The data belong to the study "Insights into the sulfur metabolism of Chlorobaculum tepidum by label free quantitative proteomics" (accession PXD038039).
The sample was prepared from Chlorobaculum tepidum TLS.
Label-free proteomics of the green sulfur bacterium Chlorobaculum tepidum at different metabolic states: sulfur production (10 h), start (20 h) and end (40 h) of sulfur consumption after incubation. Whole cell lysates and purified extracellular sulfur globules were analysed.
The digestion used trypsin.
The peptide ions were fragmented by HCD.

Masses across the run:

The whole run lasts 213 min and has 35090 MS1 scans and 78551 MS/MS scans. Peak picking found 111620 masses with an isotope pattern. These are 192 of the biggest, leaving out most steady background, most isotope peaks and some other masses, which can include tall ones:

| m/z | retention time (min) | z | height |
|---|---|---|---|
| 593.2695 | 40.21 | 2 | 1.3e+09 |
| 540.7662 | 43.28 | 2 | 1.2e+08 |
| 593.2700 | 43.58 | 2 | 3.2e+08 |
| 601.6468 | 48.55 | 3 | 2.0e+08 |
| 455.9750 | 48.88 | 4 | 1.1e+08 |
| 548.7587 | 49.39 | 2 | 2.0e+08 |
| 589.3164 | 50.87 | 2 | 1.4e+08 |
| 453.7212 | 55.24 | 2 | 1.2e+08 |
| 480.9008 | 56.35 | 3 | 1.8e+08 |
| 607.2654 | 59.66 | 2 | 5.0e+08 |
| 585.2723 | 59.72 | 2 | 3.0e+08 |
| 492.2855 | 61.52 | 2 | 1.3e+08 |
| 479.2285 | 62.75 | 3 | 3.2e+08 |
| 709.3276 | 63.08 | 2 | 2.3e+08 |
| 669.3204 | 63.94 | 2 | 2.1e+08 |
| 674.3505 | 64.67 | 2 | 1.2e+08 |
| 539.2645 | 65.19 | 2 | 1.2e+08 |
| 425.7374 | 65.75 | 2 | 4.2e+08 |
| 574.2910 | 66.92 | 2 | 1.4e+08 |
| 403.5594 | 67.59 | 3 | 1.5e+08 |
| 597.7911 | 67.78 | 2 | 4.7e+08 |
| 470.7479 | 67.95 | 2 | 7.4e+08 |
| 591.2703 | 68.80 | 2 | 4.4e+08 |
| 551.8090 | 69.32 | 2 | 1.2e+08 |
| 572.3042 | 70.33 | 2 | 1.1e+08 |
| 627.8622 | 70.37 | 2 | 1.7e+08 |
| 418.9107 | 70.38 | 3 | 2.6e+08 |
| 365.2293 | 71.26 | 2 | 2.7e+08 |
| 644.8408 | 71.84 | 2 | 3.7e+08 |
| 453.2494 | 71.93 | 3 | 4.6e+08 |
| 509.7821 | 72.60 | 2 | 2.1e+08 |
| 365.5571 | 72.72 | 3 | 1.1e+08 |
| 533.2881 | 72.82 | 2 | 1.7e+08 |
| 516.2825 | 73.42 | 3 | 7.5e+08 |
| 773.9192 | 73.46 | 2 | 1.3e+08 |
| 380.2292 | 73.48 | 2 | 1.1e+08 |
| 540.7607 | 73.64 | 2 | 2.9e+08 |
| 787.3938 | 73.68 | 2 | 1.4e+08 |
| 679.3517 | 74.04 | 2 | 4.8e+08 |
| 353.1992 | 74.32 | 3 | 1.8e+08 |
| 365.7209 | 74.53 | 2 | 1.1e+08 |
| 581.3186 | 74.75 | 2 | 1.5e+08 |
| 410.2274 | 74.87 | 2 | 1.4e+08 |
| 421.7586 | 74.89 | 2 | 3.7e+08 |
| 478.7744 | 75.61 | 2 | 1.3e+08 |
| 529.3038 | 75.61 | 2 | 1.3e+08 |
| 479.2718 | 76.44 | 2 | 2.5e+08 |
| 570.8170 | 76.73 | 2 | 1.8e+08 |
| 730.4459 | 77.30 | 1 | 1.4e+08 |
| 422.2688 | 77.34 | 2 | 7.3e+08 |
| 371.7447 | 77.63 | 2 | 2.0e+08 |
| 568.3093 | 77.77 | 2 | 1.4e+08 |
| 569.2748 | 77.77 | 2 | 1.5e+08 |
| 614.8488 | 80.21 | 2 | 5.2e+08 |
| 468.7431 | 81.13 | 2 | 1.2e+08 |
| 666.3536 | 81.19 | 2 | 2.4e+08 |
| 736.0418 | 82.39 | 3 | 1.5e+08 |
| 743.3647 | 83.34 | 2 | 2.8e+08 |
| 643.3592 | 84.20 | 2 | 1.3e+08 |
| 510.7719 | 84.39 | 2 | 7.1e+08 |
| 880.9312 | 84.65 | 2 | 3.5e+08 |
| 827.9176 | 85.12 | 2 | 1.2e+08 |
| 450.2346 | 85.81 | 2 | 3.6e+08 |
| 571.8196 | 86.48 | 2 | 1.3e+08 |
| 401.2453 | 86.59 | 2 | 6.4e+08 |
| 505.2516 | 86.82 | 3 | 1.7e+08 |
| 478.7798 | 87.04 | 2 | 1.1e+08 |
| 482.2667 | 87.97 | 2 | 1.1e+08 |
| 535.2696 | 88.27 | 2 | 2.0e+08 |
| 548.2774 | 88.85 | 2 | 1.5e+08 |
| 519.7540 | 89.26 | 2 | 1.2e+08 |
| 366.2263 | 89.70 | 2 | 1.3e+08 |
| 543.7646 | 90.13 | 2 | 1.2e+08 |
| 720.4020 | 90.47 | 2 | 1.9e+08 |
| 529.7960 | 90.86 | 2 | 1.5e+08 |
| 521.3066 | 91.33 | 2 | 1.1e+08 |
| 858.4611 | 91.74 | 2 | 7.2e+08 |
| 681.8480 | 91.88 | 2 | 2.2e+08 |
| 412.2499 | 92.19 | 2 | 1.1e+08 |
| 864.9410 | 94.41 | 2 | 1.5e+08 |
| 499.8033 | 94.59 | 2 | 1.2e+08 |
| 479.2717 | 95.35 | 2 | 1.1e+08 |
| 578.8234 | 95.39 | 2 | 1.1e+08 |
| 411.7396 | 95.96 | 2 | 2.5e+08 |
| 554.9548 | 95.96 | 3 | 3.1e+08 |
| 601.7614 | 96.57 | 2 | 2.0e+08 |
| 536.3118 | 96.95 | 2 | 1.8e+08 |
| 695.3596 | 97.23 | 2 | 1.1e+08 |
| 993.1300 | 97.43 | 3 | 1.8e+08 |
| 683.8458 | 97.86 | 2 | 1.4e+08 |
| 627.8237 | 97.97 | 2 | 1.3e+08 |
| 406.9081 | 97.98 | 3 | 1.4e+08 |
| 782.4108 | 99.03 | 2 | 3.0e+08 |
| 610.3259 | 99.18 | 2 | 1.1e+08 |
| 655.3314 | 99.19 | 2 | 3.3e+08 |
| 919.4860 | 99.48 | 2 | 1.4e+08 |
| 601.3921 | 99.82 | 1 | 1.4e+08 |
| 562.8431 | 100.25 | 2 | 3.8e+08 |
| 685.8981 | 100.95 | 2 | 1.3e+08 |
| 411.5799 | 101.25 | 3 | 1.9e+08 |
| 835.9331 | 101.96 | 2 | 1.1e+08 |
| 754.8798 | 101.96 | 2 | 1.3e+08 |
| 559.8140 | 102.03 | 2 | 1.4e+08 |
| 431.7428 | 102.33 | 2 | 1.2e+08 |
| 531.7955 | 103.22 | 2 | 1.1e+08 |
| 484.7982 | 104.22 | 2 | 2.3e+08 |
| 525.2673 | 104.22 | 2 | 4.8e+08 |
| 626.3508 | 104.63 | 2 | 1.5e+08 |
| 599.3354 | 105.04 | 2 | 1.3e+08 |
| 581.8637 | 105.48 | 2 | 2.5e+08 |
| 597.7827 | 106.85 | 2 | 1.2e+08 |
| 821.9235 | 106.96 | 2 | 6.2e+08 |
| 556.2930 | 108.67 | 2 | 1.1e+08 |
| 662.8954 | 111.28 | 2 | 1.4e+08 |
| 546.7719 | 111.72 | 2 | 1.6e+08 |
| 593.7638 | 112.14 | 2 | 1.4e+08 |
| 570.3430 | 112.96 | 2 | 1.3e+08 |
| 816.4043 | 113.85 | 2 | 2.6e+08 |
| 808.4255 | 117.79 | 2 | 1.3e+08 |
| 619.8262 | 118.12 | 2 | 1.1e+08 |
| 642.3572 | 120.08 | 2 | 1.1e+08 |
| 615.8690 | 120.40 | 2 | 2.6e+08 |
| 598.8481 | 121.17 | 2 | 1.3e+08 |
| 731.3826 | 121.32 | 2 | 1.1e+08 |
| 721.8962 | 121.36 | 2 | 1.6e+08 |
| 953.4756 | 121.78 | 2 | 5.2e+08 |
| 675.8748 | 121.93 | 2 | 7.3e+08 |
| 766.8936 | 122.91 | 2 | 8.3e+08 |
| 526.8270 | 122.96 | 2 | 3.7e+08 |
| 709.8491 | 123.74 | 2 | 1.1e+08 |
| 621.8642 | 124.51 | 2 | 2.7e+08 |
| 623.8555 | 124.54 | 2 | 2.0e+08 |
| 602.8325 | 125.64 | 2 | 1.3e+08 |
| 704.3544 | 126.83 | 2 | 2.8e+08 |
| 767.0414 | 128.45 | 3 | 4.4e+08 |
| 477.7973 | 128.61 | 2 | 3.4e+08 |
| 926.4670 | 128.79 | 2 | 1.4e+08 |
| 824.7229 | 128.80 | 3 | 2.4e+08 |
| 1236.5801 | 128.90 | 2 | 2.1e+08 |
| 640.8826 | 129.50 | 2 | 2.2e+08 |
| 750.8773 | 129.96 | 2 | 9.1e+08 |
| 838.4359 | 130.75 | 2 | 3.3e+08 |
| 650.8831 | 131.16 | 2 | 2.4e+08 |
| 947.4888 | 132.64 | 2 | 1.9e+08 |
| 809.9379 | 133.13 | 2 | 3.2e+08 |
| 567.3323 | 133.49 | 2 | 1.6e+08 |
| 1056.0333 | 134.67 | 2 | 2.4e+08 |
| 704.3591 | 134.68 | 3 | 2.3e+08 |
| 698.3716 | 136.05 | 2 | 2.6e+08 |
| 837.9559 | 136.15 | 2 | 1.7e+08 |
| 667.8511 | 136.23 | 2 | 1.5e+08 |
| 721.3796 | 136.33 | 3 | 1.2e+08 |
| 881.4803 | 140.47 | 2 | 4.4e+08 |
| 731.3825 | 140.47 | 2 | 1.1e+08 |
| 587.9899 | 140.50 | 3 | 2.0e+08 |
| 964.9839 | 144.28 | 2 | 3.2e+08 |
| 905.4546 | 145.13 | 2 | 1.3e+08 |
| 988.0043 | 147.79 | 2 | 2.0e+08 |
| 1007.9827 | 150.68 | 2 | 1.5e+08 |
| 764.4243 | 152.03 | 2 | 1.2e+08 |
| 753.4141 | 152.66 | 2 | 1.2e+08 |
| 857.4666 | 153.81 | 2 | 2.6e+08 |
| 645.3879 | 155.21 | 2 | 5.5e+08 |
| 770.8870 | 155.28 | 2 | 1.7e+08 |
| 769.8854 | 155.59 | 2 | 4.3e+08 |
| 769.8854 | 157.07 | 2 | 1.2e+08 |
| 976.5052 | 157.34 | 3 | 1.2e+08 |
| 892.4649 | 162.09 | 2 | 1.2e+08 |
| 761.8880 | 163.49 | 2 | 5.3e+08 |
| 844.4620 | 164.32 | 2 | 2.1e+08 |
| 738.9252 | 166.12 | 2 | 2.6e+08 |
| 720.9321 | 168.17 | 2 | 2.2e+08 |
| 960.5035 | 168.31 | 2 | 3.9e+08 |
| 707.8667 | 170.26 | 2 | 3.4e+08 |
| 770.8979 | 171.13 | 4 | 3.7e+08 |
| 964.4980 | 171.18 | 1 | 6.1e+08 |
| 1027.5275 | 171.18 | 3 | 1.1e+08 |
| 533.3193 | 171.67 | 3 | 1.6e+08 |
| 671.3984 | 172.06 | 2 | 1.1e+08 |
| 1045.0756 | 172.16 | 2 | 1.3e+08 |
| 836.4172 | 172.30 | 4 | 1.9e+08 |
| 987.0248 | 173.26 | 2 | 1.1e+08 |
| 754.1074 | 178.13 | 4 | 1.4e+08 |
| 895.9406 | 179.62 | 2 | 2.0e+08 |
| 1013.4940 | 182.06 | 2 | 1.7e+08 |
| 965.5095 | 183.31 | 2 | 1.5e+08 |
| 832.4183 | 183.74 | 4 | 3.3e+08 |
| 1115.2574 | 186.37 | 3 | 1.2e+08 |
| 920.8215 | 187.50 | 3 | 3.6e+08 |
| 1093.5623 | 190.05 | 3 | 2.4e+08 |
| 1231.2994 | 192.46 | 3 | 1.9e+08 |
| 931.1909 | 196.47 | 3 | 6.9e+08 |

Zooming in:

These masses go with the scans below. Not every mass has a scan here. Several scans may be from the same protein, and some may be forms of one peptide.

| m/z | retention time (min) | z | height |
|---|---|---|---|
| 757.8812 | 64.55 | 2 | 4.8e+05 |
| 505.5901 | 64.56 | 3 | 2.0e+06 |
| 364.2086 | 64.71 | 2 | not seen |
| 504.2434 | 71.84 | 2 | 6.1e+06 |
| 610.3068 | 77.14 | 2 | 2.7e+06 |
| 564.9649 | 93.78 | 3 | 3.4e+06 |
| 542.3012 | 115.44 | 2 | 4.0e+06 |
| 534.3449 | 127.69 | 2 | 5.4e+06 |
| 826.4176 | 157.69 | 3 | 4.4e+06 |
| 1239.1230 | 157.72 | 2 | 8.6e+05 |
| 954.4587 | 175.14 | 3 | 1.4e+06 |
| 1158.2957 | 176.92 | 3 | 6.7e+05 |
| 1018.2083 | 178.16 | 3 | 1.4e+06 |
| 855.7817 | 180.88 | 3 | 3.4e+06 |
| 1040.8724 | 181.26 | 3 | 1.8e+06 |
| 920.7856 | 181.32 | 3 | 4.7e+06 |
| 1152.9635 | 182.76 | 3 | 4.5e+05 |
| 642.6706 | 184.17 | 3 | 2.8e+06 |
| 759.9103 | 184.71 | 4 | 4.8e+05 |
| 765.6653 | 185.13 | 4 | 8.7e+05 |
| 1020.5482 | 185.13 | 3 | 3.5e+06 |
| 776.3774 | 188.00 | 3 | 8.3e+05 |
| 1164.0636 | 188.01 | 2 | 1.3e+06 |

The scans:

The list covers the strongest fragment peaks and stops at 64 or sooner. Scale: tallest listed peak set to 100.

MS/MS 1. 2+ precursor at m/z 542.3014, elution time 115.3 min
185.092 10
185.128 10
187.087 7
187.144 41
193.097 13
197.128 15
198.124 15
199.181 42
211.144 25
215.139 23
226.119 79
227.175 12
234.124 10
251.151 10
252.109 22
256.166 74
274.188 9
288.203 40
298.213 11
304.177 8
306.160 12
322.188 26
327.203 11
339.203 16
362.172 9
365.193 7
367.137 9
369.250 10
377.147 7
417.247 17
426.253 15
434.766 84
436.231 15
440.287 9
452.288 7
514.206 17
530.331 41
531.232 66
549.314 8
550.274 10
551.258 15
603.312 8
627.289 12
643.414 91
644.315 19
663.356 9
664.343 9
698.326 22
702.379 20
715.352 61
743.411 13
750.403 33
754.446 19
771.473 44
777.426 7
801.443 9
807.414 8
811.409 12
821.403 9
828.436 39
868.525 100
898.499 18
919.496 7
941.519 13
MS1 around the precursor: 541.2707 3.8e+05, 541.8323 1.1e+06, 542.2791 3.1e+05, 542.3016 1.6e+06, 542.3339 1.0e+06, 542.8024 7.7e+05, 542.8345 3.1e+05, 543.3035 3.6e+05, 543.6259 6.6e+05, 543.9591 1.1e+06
Peak labels: 531.232: y4; 644.315: y5 +I; 715.352: y6 +A; 828.436: y7 +I; 941.519: y8 +L; 256.166: b3 +AAL; 369.250: b4 +I; 440.287: b5 +A; 377.147: y3-17; 514.206: y4-17; 627.289: y5-17; 698.326: y6-17; 811.409: y7-17; 298.213: internal ALI; 322.188: internal AIH; 365.193: internal IHN; 436.231: internal AIHN
Suggested sequence: AALIAIHNNF 99%
Source protein: Holliday junction branch migration complex subunit RuvA (ruvA, Q8KFR0)
Apparently also in the isolation window: ITPQIIELR (2+), giving 215.139: b2; 288.203: y2; 417.247: y3; 530.331: y4; 643.414: y5; 771.473: y6; 868.525: y7

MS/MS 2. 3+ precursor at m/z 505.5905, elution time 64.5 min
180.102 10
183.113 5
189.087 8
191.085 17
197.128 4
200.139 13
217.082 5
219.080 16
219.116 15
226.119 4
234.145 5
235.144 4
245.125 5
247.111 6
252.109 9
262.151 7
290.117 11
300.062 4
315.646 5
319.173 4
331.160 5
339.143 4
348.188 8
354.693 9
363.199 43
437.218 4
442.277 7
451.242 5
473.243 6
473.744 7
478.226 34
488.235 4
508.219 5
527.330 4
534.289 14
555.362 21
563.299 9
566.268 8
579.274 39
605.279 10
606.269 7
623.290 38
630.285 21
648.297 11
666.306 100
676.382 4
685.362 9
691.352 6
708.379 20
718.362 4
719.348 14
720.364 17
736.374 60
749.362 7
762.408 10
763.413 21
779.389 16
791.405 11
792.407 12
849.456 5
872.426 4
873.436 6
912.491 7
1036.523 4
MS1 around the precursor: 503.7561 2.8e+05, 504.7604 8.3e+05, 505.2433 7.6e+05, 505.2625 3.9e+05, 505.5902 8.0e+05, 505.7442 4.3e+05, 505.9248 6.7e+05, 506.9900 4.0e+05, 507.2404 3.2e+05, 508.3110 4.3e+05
Peak labels: 262.151: y2 +SR; 363.199: y3 +T; 478.226: y4 +D; 579.274: y5 +T; 666.306: y6 +S; 779.389: y7 +I; 1036.523: y10 +SGI; 566.268: b5; 623.290: b6 +G; 736.374: b7 +I; 849.456: b8 +I; 245.125: y2-17; 648.297: y6-18; 605.279: b6-18; 606.269: b6-17; 718.362: b7-18; 719.348: b7-17; 200.139: a2; 708.379: a7; 189.087: internal ST; 217.082: internal TD; 252.109: internal NH; 339.143: internal NHS
Suggested sequence: NLNHSGIISTDTSR 99%
Source protein: Acetate kinase (ackA, Q8KC99)
Apparently also in the isolation window: M(+15.99)AAWSVNSK (2+), giving 219.080: b2; 234.145: y2; 290.117: b3; 348.188: y3; 534.289: y5; 720.364: y6; 791.405: y7

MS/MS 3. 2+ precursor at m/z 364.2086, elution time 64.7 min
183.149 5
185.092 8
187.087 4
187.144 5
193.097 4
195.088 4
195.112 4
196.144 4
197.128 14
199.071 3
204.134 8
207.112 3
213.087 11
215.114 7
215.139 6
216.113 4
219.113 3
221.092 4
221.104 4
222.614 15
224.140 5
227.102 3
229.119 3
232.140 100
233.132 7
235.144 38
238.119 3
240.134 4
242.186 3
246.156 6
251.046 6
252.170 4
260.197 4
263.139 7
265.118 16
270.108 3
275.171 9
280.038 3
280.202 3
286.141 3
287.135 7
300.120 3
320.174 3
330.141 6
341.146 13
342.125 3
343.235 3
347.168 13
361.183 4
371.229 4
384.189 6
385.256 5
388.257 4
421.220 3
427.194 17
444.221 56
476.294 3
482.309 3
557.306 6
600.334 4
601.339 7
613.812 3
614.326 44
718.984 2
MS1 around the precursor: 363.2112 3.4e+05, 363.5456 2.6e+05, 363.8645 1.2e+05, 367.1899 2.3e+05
Peak labels: 232.140: y2 +GR; 347.168: y3 +D; 444.221: y4 +P; 222.614: y4^2+; 557.306: y5 +L; 614.326: y6 +G; 215.114: y2-17; 330.141: y3-17; 427.194: y4-17; 185.092: internal PD-28; 213.087: internal PD; 270.108: internal PDG
Suggested sequence: IGLPDGR 99%
Source protein: Acetate kinase (ackA, Q8KC99)

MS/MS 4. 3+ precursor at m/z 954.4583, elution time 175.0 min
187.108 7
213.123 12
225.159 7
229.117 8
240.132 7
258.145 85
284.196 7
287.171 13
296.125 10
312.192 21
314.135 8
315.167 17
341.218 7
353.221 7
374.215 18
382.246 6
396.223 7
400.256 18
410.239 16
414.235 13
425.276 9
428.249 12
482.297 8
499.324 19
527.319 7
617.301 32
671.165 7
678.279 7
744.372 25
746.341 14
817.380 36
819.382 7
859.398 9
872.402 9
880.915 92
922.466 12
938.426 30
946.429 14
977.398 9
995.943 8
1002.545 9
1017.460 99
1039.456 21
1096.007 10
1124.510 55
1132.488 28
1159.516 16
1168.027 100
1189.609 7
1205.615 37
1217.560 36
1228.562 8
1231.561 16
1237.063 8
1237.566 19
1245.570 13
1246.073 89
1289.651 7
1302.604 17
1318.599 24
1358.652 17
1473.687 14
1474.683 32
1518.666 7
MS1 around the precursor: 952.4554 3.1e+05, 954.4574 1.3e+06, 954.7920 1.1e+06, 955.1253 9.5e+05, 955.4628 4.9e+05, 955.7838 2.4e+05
Peak labels: 374.215: y3 +QAR; 617.301: y5 +NE; 746.341: y6 +E; 817.380: y7 +A; 946.429: y8 +E; 1017.460: y9 +A; 1132.488: y10 +D; 1245.570: y11 +L; 1358.652: y12 +L; 1473.687: y13 +D; 880.915: y15^2+ +MR; 938.426: y16^2+ +D; 995.943: y17^2+ +D; 1039.456: y18^2+ +S; 1096.007: y19^2+ +L; 1124.510: y20^2+ +G; 1168.027: y21^2+ +S; 1217.560: y22^2+ +V; 1246.073: y23^2+ +G; 1302.604: y24^2+ +L; 258.145: b3 +SGL; 428.249: b5 +LG; 527.319: b6 +V; 872.402: y15-17^2+; 1159.516: y21-17^2+; 1237.063: y23-18^2+; 1237.566: y23-17^2+; 240.132: b3-18; 353.221: b4-18; 410.239: b5-18; 400.256: a5; 499.324: a6; 187.108: internal VS; 229.117: internal DL; 284.196: internal GLL; 341.218: internal GLLG
Suggested sequence: SGLLGVSGLSDDMRDLLDAEAENEQAR 99%
Source protein: Acetate kinase (ackA, Q8KC99)

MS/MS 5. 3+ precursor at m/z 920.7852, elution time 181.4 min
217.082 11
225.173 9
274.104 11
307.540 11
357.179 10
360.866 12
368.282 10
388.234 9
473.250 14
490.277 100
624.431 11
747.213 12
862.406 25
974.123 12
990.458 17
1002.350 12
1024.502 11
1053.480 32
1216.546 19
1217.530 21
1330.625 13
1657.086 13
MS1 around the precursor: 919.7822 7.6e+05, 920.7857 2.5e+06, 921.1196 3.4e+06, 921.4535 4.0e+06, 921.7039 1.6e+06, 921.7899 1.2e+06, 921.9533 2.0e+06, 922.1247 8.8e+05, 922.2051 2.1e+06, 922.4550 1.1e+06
Peak labels: 490.277: y4; 862.406: y8; 990.458: y9 +Q; 1053.480: b9; 1216.546: b10 +Y; 473.250: y4-17
Suggested sequence: YGFHGLSYQYILSQLQAEGDPFAR 60%
Source protein: Acetate kinase (ackA, Q8KC99), if the peptide is right

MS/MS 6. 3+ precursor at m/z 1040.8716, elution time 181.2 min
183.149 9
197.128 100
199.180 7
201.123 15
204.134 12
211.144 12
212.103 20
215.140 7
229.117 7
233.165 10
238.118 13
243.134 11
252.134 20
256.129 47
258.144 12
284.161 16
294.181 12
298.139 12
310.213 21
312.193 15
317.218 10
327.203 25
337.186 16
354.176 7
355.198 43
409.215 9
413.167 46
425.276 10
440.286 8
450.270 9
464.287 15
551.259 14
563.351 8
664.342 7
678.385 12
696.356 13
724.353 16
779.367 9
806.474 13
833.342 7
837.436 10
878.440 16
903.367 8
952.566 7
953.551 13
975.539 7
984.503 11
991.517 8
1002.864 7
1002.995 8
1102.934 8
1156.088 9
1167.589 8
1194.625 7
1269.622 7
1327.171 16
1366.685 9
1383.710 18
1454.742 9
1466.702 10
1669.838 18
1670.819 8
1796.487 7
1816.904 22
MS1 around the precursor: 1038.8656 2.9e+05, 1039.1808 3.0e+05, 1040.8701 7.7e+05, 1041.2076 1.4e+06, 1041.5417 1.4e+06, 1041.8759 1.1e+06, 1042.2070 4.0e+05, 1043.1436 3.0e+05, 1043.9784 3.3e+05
Peak labels: 204.134: y2 +GK; 317.218: y3 +L; 464.287: y4 +F; 563.351: y5 +V; 678.385: y6 +D; 806.474: y7 +K; 953.551: y8 +F; 1383.710: y12; 1454.742: y13 +A; 1669.838: y15 +TN; 1816.904: y16 +F; 1327.171: y24^2+; 256.129: b3 +SAP; 355.198: b4 +V; 1366.685: y12-17; 238.118: b3-18; 337.186: b4-18; 450.270: b5-18; 327.203: a4; 294.181: internal PTL-18; 298.139: internal PAE; 310.213: internal PVI; 312.193: internal PTL; 413.167: internal PAED; 425.276: internal PTLL
Suggested sequence: SAPVIPAEDPTLLFTNAGMNQFKDVFLGK 99%
Source protein: Alanine--tRNA ligase (alaS, Q8KG04)

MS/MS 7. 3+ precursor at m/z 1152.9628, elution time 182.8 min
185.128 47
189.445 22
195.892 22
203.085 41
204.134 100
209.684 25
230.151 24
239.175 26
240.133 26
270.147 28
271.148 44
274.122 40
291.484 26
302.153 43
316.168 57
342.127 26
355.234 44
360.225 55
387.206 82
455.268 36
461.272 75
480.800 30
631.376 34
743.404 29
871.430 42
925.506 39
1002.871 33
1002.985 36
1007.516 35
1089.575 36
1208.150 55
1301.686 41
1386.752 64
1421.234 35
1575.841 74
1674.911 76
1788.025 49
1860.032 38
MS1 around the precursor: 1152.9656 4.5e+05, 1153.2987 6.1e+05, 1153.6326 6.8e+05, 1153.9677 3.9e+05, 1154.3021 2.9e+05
Peak labels: 204.134: y2 +GK; 360.225: y4 +GV; 461.272: y5 +T; 631.376: y7 +GI; 1575.841: y15; 1674.911: y16 +V; 1208.150: y23^2+; 185.128: b2 +LA; 316.168: b3 +M; 387.206: b4 +A; 743.404: b8; 925.506: b10-18; 203.085: internal AM; 274.122: internal AMA; 302.153: internal MAV; 355.234: internal AIVA
Suggested sequence: LAMAVLSGLSVGEIQEAIVANRPETLYGITGVGK 90%
Source protein: Holliday junction branch migration complex subunit RuvA (ruvA, Q8KFR0)

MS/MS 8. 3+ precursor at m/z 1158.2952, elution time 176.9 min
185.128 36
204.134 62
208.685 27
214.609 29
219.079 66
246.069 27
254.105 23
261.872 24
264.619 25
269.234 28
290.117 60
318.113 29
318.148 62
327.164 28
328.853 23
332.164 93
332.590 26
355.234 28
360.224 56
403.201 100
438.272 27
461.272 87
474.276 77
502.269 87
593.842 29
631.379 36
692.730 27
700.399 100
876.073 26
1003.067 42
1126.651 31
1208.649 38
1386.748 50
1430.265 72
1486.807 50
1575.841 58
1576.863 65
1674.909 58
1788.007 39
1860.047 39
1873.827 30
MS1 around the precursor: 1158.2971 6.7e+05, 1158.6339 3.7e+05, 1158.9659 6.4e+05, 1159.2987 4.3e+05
Against scan 7, this peptide measures about 16.00 Da heavier. Recurring here: scan 7's b2, y2, y4, y5, y7, y15 and y16. Moved by the same mass: that scan's b3 to 332.164, b4 to 403.201.
Peak labels: 204.134: y2 +GK; 360.224: y4 +GV; 461.272: y5 +T; 631.379: y7 +GI; 1575.841: y15; 1674.909: y16 +V; 1788.007: y17 +I; 185.128: b2 +LA; 332.164: b3 +M(+15.99); 403.201: b4 +A; 502.269: b5 +V; 1486.807: y14-18; 438.272: b5-64; 474.276: a5; 219.079: internal AM(+15.99); 290.117: internal AM(+15.99)A; 318.148: internal M(+15.99)AV; 355.234: internal AIVA
Suggested sequence: LAM(+15.99)AVLSGLSVGEIQEAIVANRPETLYGITGVGK 90%
Source protein: Holliday junction branch migration complex subunit RuvA (ruvA, Q8KFR0)

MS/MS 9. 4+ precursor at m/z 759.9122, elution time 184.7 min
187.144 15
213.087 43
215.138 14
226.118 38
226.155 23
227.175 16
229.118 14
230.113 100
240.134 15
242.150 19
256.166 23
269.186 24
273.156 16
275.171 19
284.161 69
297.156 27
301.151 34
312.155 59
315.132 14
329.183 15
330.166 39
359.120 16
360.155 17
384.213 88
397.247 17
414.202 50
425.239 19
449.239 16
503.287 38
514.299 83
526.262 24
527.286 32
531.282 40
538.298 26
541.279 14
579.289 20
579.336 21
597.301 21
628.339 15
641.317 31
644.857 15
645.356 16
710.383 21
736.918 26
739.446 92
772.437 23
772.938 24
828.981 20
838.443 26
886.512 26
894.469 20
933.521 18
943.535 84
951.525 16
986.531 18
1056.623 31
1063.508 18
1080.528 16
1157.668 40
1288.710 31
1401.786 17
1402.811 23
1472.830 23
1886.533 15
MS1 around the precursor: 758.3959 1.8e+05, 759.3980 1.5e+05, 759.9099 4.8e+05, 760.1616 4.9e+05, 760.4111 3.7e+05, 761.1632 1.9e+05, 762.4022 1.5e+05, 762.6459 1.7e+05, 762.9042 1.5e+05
Peak labels: 275.171: y2 +QK; 514.299: y5 +PAA; 739.446: y7 +PK; 886.512: y8 +F; 943.535: y9 +G; 1056.623: y10 +L; 1157.668: y11 +T; 579.336: y11^2+; 1288.710: y12 +M; 644.857: y12^2+; 1401.786: y13 +L; 1472.830: y14 +A; 736.918: y14^2+; 772.437: y15^2+ +A; 828.981: y16^2+ +L; 986.531: y19^2+ +EDA; 230.113: b3 +TAG; 301.151: b4 +A; 526.262: b6 +PQ; 597.301: b7 +A; 710.383: b8 +L; 838.443: b9 +Q; 951.525: b10 +L; 329.183: y3-17; 579.289: b7-18; 933.521: b10-18; 273.156: a4; 187.144: internal TL-28; 215.138: internal TL; 226.118: internal PQ; 226.155: internal PK; 240.134: internal PAA; 242.150: internal LQ; 256.166: internal ALA; 297.156: internal APQ; 359.120: internal NED; 538.298: internal PQALQ; 645.356: y12^2+ M+1; 772.938: y15^2+ M+1
Suggested sequence: TAGAPQALQLNEDALAALMTLGFPKPAAQK 99%
Source protein: Holliday junction branch migration complex subunit RuvA (ruvA, Q8KFR0)

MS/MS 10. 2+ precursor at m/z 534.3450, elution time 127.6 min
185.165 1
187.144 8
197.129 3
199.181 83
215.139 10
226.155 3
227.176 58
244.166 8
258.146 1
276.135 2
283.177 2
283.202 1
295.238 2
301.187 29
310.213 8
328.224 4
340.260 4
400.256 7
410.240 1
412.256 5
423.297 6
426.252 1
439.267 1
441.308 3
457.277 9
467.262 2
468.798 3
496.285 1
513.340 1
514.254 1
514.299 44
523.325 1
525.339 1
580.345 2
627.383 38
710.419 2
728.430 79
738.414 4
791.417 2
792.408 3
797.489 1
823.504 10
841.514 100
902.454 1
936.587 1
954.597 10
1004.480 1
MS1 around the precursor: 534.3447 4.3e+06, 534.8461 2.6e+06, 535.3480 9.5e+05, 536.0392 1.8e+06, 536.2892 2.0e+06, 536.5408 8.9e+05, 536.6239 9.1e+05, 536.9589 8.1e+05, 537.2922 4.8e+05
Peak labels: 244.166: y2 +PK; 301.187: y3 +G; 400.256: y4 +V; 457.277: y5 +G; 514.299: y6 +G; 627.383: y7 +I; 728.430: y8 +T; 841.514: y9 +L; 954.597: y10 +L; 227.176: b2 +LL; 340.260: b3 +L; 441.308: b4 +T; 226.155: y2-18; 283.177: y3-18; 710.419: y8-18; 823.504: y9-18; 412.256: y9-18^2+; 936.587: y10-18; 468.798: y10-18^2+; 423.297: b4-18; 199.181: a2; 525.339: precursor-18^2+; 187.144: internal LT-28; 197.129: internal LT-18; 215.139: internal LT; 310.213: internal LLT-18; 328.224: internal LLT
Suggested sequence: LLLTIGGVGPK 99%
Source protein: Holliday junction branch migration complex subunit RuvA (ruvA, Q8KFR0)

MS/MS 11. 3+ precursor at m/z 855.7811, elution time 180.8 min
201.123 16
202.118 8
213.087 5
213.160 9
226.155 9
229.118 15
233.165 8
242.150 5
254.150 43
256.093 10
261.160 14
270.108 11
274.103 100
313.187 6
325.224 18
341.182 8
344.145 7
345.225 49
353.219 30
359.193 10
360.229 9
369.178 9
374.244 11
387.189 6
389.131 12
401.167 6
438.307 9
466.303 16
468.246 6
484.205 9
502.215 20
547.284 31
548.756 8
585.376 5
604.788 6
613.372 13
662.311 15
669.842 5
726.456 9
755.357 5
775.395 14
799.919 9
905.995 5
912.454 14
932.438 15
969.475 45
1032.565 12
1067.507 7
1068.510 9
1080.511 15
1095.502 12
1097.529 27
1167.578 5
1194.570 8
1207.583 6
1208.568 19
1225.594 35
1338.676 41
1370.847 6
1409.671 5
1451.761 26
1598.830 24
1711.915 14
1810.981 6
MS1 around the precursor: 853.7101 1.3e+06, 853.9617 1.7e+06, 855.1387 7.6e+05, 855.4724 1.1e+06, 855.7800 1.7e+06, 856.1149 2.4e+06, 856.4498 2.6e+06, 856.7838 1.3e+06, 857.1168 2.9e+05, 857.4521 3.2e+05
Peak labels: 345.225: y3 +GLR; 547.284: y5 +SD; 662.311: y6 +D; 775.395: y7 +L; 912.454: y8 +H; 969.475: y9 +G; 1097.529: y10 +Q; 1225.594: y11 +Q; 1338.676: y12 +L; 669.842: y12^2+; 1451.761: y13 +L; 1598.830: y14 +F; 799.919: y14^2+; 1711.915: y15 +L; 1810.981: y16 +V; 905.995: y16^2+; 1032.565: y19^2+ +PGV; 274.103: b3 +TGD; 387.189: b4 +L; 502.215: b5 +D; 755.357: b8 +PGV; 1080.511: y10-17; 1207.583: y11-18; 1208.568: y11-17; 604.788: y11-17^2+; 256.093: b3-18; 369.178: b4-18; 484.205: b5-18; 359.193: a4; 201.123: internal DL-28; 213.087: internal DP; 213.160: internal VL; 229.118: internal DL; 233.165: internal LF-28; 242.150: internal LQ; 254.150: internal PGV; 261.160: internal LF; 270.108: internal DPG; 344.145: internal DLD; 353.219: internal PGVV; 360.229: internal VLF; 374.244: internal LFL; 401.167: internal GDLD; 466.303: internal PGVVL; 613.372: internal PGVVLF
Suggested sequence: TGDLDPGVVLFLLQQGHLDSDGLR 99%
Source protein: Acetate kinase (ackA, Q8KC99)

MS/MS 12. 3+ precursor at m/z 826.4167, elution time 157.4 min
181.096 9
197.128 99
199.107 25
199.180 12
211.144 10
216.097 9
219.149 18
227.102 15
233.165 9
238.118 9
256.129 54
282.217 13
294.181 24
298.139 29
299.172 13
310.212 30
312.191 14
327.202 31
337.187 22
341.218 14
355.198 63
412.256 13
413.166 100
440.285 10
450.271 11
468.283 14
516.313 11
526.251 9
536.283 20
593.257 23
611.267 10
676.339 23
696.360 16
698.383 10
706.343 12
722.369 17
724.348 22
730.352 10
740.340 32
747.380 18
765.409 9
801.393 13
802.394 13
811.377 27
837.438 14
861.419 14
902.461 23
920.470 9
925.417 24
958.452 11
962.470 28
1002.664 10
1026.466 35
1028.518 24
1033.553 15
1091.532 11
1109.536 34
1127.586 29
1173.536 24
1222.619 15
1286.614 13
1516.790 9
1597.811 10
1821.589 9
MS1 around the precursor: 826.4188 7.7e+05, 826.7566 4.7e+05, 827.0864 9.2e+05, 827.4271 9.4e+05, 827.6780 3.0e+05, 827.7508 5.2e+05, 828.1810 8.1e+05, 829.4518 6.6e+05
Relative to scan 6, the neutral mass is about 643.36 Da lighter. Shared peaks include scan 6's b3 and b4. Moved by the same mass: scan 6's y12 to 740.340 (y6 here), y13 to 811.377 (y7 here), y15 to 1026.466 (y9 here), y16 to 1173.536 (y10 here).
Peak labels: 294.181: y2 +FK; 536.283: y4 +NQ; 740.340: y6 +GM(+15.99); 811.377: y7 +A; 925.417: y8 +N; 1026.466: y9 +T; 1173.536: y10 +F; 1286.614: y11 +L; 1597.811: y14 +PTL; 256.129: b3 +SAP; 355.198: b4 +V; 468.283: b5 +I; 765.409: b8 +PAE; 676.339: y6-64; 747.380: y7-64; 861.419: y8-64; 962.470: y9-64; 1109.536: y10-64; 1222.619: y11-64; 238.118: b3-18; 337.187: b4-18; 450.271: b5-18; 327.202: a4; 440.285: a5; 298.139: internal PAE; 310.212: internal PVI; 312.191: internal PTL; 413.166: internal PAED; 611.267: internal PAEDPT
Suggested sequence: SAPVIPAEDPTLLFTNAGM(+15.99)NQFK 99%
Source protein: Alanine--tRNA ligase (alaS, Q8KG04)

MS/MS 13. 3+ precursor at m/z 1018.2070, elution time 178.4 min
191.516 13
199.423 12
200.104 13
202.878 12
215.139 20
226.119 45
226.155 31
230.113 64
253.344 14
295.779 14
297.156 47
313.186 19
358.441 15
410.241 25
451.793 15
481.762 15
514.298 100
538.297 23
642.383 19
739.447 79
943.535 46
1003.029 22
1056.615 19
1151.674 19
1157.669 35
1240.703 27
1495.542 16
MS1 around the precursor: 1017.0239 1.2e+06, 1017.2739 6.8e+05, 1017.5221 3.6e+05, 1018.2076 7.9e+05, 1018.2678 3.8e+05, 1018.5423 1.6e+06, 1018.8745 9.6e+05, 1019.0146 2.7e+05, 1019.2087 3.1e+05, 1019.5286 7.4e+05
Against scan 9, this peptide measures about 15.98 Da heavier. Recurring here: that scan's b3, y5, y7, y9, y10 and y11.
Peak labels: 514.298: y5; 739.447: y7 +PK; 943.535: y9 +GF; 1056.615: y10 +L; 1157.669: y11 +T; 230.113: b3 +TAG; 313.186: y6-17^2+; 1240.703: y12-64; 200.104: internal QA; 215.139: internal TL; 226.119: internal PQ; 226.155: internal PK; 297.156: internal APQ; 410.241: internal PQAL; 538.297: internal PQALQ
Suggested sequence: TAGAPQALQLNEDALAALM(+15.99)TLGFPKPAAQK 60%
Source protein: Holliday junction branch migration complex subunit RuvA (ruvA, Q8KFR0), if the peptide is right

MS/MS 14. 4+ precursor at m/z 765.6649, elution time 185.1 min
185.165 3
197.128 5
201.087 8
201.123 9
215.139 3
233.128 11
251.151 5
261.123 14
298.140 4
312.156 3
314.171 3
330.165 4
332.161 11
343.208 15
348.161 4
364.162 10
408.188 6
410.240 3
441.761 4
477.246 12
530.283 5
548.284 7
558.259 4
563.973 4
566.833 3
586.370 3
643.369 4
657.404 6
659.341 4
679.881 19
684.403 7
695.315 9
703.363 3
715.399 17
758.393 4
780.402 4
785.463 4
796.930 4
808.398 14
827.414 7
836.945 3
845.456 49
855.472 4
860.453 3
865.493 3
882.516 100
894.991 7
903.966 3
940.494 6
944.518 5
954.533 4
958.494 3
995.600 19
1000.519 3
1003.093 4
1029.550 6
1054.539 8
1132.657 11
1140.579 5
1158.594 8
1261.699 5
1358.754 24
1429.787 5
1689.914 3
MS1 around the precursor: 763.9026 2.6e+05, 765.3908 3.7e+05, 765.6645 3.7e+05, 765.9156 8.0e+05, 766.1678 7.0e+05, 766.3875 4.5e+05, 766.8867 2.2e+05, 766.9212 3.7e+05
Peak labels: 586.370: y5; 657.404: y6 +A; 785.463: y7 +Q; 882.516: y8 +P; 441.761: y8^2+; 995.600: y9 +L; 1132.657: y10 +H; 566.833: y10^2+; 1261.699: y11 +E; 1358.754: y12 +P; 679.881: y12^2+; 1429.787: y13 +A; 715.399: y13^2+; 796.930: y14^2+ +Y; 1689.914: y15 +P; 845.456: y15^2+; 563.973: y15^3+; 894.991: y16^2+ +V; 201.123: b2 +VT; 530.283: b5 +SEL; 643.369: b6 +L; 758.393: b7 +D; 1029.550: b10 +SIA; 1158.594: b11 +E; 865.493: y8-17; 836.945: y15-17^2+; 827.414: b8-18; 940.494: b9-18; 1140.579: b11-18; 197.128: internal VP; 201.087: internal AE; 233.128: internal PY-28; 251.151: internal HL; 261.123: internal PY; 298.140: internal APE; 312.156: internal SEL-18; 314.171: internal IAE; 330.165: internal SEL; 332.161: internal PYA; 364.162: internal PEH; 410.240: internal LPQA; 477.246: internal PEHL; 558.259: internal PYAPE; 695.315: internal PYAPEH
Suggested sequence: VTSELLDSIAEIVPYAPEHLPQALNAIR 98%
Source protein: Acetate kinase (ackA, Q8KC99)

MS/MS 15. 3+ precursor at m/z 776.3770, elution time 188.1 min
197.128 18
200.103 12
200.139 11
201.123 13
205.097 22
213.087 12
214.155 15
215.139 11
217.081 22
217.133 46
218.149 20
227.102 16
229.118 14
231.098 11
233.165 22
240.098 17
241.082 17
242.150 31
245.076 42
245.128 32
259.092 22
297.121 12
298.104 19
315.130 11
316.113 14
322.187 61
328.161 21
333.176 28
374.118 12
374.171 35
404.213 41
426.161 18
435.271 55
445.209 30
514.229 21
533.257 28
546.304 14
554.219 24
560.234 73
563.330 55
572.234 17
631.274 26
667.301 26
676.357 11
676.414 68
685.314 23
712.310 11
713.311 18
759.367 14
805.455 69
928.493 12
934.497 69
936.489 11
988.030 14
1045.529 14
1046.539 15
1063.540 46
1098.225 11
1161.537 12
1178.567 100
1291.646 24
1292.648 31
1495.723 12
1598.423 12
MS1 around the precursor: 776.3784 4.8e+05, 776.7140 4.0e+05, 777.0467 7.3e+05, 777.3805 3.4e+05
Peak labels: 322.187: y2 +FR; 435.271: y3 +L; 563.330: y4 +Q; 676.414: y5 +L; 805.455: y6 +E; 934.497: y7 +E; 1063.540: y8 +E; 1178.567: y9 +D; 1291.646: y10 +L; 245.076: b2 +ED; 316.113: b3 +A; 572.234: b5 +QQ; 685.314: b6 +L; 546.304: y4-17; 1045.529: y8-18; 1161.537: y9-17; 298.104: b3-18; 426.161: b4-18; 554.219: b5-18; 667.301: b6-18; 217.081: a2; 200.103: internal AQ; 201.123: internal LD-28; 205.097: internal FG; 214.155: internal QL-28; 229.118: internal LD; 231.098: internal EE-28; 241.082: internal EE-18; 242.150: internal QL; 259.092: internal EE; 315.130: internal DAQ; 328.161: internal AQQ; 374.118: internal DEE; 1046.539: y8-18 M+1; 1292.648: y10 M+1
Suggested sequence: EDAQQLFGFLDEEELQLFR 99%
Source protein: Holliday junction branch migration complex subunit RuvA (ruvA, Q8KFR0)

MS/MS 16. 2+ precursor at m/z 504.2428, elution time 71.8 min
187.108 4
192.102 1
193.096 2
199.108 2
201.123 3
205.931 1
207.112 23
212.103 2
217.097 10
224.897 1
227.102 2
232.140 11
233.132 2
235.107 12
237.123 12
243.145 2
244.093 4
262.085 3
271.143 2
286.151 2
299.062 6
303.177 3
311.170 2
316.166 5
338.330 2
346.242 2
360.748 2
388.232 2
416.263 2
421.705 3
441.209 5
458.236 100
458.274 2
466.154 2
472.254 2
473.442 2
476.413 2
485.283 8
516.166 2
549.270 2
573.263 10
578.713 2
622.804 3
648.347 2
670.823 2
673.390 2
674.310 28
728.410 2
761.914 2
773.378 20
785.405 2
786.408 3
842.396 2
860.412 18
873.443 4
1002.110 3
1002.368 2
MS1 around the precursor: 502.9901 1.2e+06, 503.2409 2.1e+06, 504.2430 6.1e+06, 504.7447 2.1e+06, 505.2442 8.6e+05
Peak labels: 232.140: y2 +GR; 458.236: y4 +PE; 573.263: y5 +D; 674.310: y6 +T; 773.378: y7 +V; 860.412: y8 +S; 235.107: b2 +FS; 441.209: y4-17; 842.396: y8-18; 421.705: y8-18^2+; 217.097: b2-18; 316.166: b3-18; 207.112: a2; 187.108: internal SV; 199.108: internal PE-28; 201.123: internal VT; 227.102: internal PE
Suggested sequence: FSVTDPEGR 99%
Source protein: Acetate kinase (ackA, Q8KC99)
Apparently also in the isolation window: TYFSHSHYPGGVR (3+), giving 388.232: y4; 485.283: y5; 648.347: y6; 785.405: y7

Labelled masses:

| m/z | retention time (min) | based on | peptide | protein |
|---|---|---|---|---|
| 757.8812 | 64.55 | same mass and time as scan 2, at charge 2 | NLNHSGIISTDTSR | ackA |
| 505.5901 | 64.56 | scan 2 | NLNHSGIISTDTSR | ackA |
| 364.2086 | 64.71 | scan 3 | IGLPDGR | ackA |
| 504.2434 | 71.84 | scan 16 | FSVTDPEGR | ackA |
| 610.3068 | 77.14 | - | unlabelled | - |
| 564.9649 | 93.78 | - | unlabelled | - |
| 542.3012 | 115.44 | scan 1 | AALIAIHNNF | ruvA |
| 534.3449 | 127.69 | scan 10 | LLLTIGGVGPK | ruvA |
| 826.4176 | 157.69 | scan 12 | SAPVIPAEDPTLLFTNAGM(+15.99)NQFK | alaS |
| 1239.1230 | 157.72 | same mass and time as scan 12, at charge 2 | SAPVIPAEDPTLLFTNAGM(+15.99)NQFK | alaS |
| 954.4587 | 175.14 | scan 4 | SGLLGVSGLSDDMRDLLDAEAENEQAR | ackA |
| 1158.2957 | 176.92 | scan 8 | LAM(+15.99)AVLSGLSVGEIQEAIVANRPETLYGITGVGK | ruvA |
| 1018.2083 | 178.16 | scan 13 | TAGAPQALQLNEDALAALM(+15.99)TLGFPKPAAQK (uncertain) | ruvA, if the peptide is right |
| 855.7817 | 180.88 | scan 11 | TGDLDPGVVLFLLQQGHLDSDGLR | ackA |
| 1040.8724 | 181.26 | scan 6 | SAPVIPAEDPTLLFTNAGMNQFKDVFLGK | alaS |
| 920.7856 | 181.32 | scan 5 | YGFHGLSYQYILSQLQAEGDPFAR (uncertain) | ackA, if the peptide is right |
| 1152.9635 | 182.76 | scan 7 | LAMAVLSGLSVGEIQEAIVANRPETLYGITGVGK | ruvA |
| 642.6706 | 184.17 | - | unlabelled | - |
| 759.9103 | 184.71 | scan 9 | TAGAPQALQLNEDALAALMTLGFPKPAAQK | ruvA |
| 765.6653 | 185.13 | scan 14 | VTSELLDSIAEIVPYAPEHLPQALNAIR | ackA |
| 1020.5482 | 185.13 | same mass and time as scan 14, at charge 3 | VTSELLDSIAEIVPYAPEHLPQALNAIR | ackA |
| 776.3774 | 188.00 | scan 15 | EDAQQLFGFLDEEELQLFR | ruvA |
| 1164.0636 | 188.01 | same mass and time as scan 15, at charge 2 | EDAQQLFGFLDEEELQLFR | ruvA |

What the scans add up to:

- Scans 1, 7, 8, 9, 10 and 15: 5 peptides of Holliday junction branch migration complex subunit RuvA (ruvA, Q8KFR0). These scans cover residues 55-118, 143-172 and 192-201 of its 201 residues. Scan 13 may belong here too.
- Scans 2, 3, 4, 11, 14 and 16: 6 peptides of Acetate kinase (ackA, Q8KC99). These scans cover residues 54-69, 120-147, 256-279, 286-312 and 372-385 of its 410 residues. Scan 5 may belong here too.
- Scans 6 and 12: 2 peptides of Alanine--tRNA ligase (alaS, Q8KG04). These scans cover residues 24-52 of its 885 residues.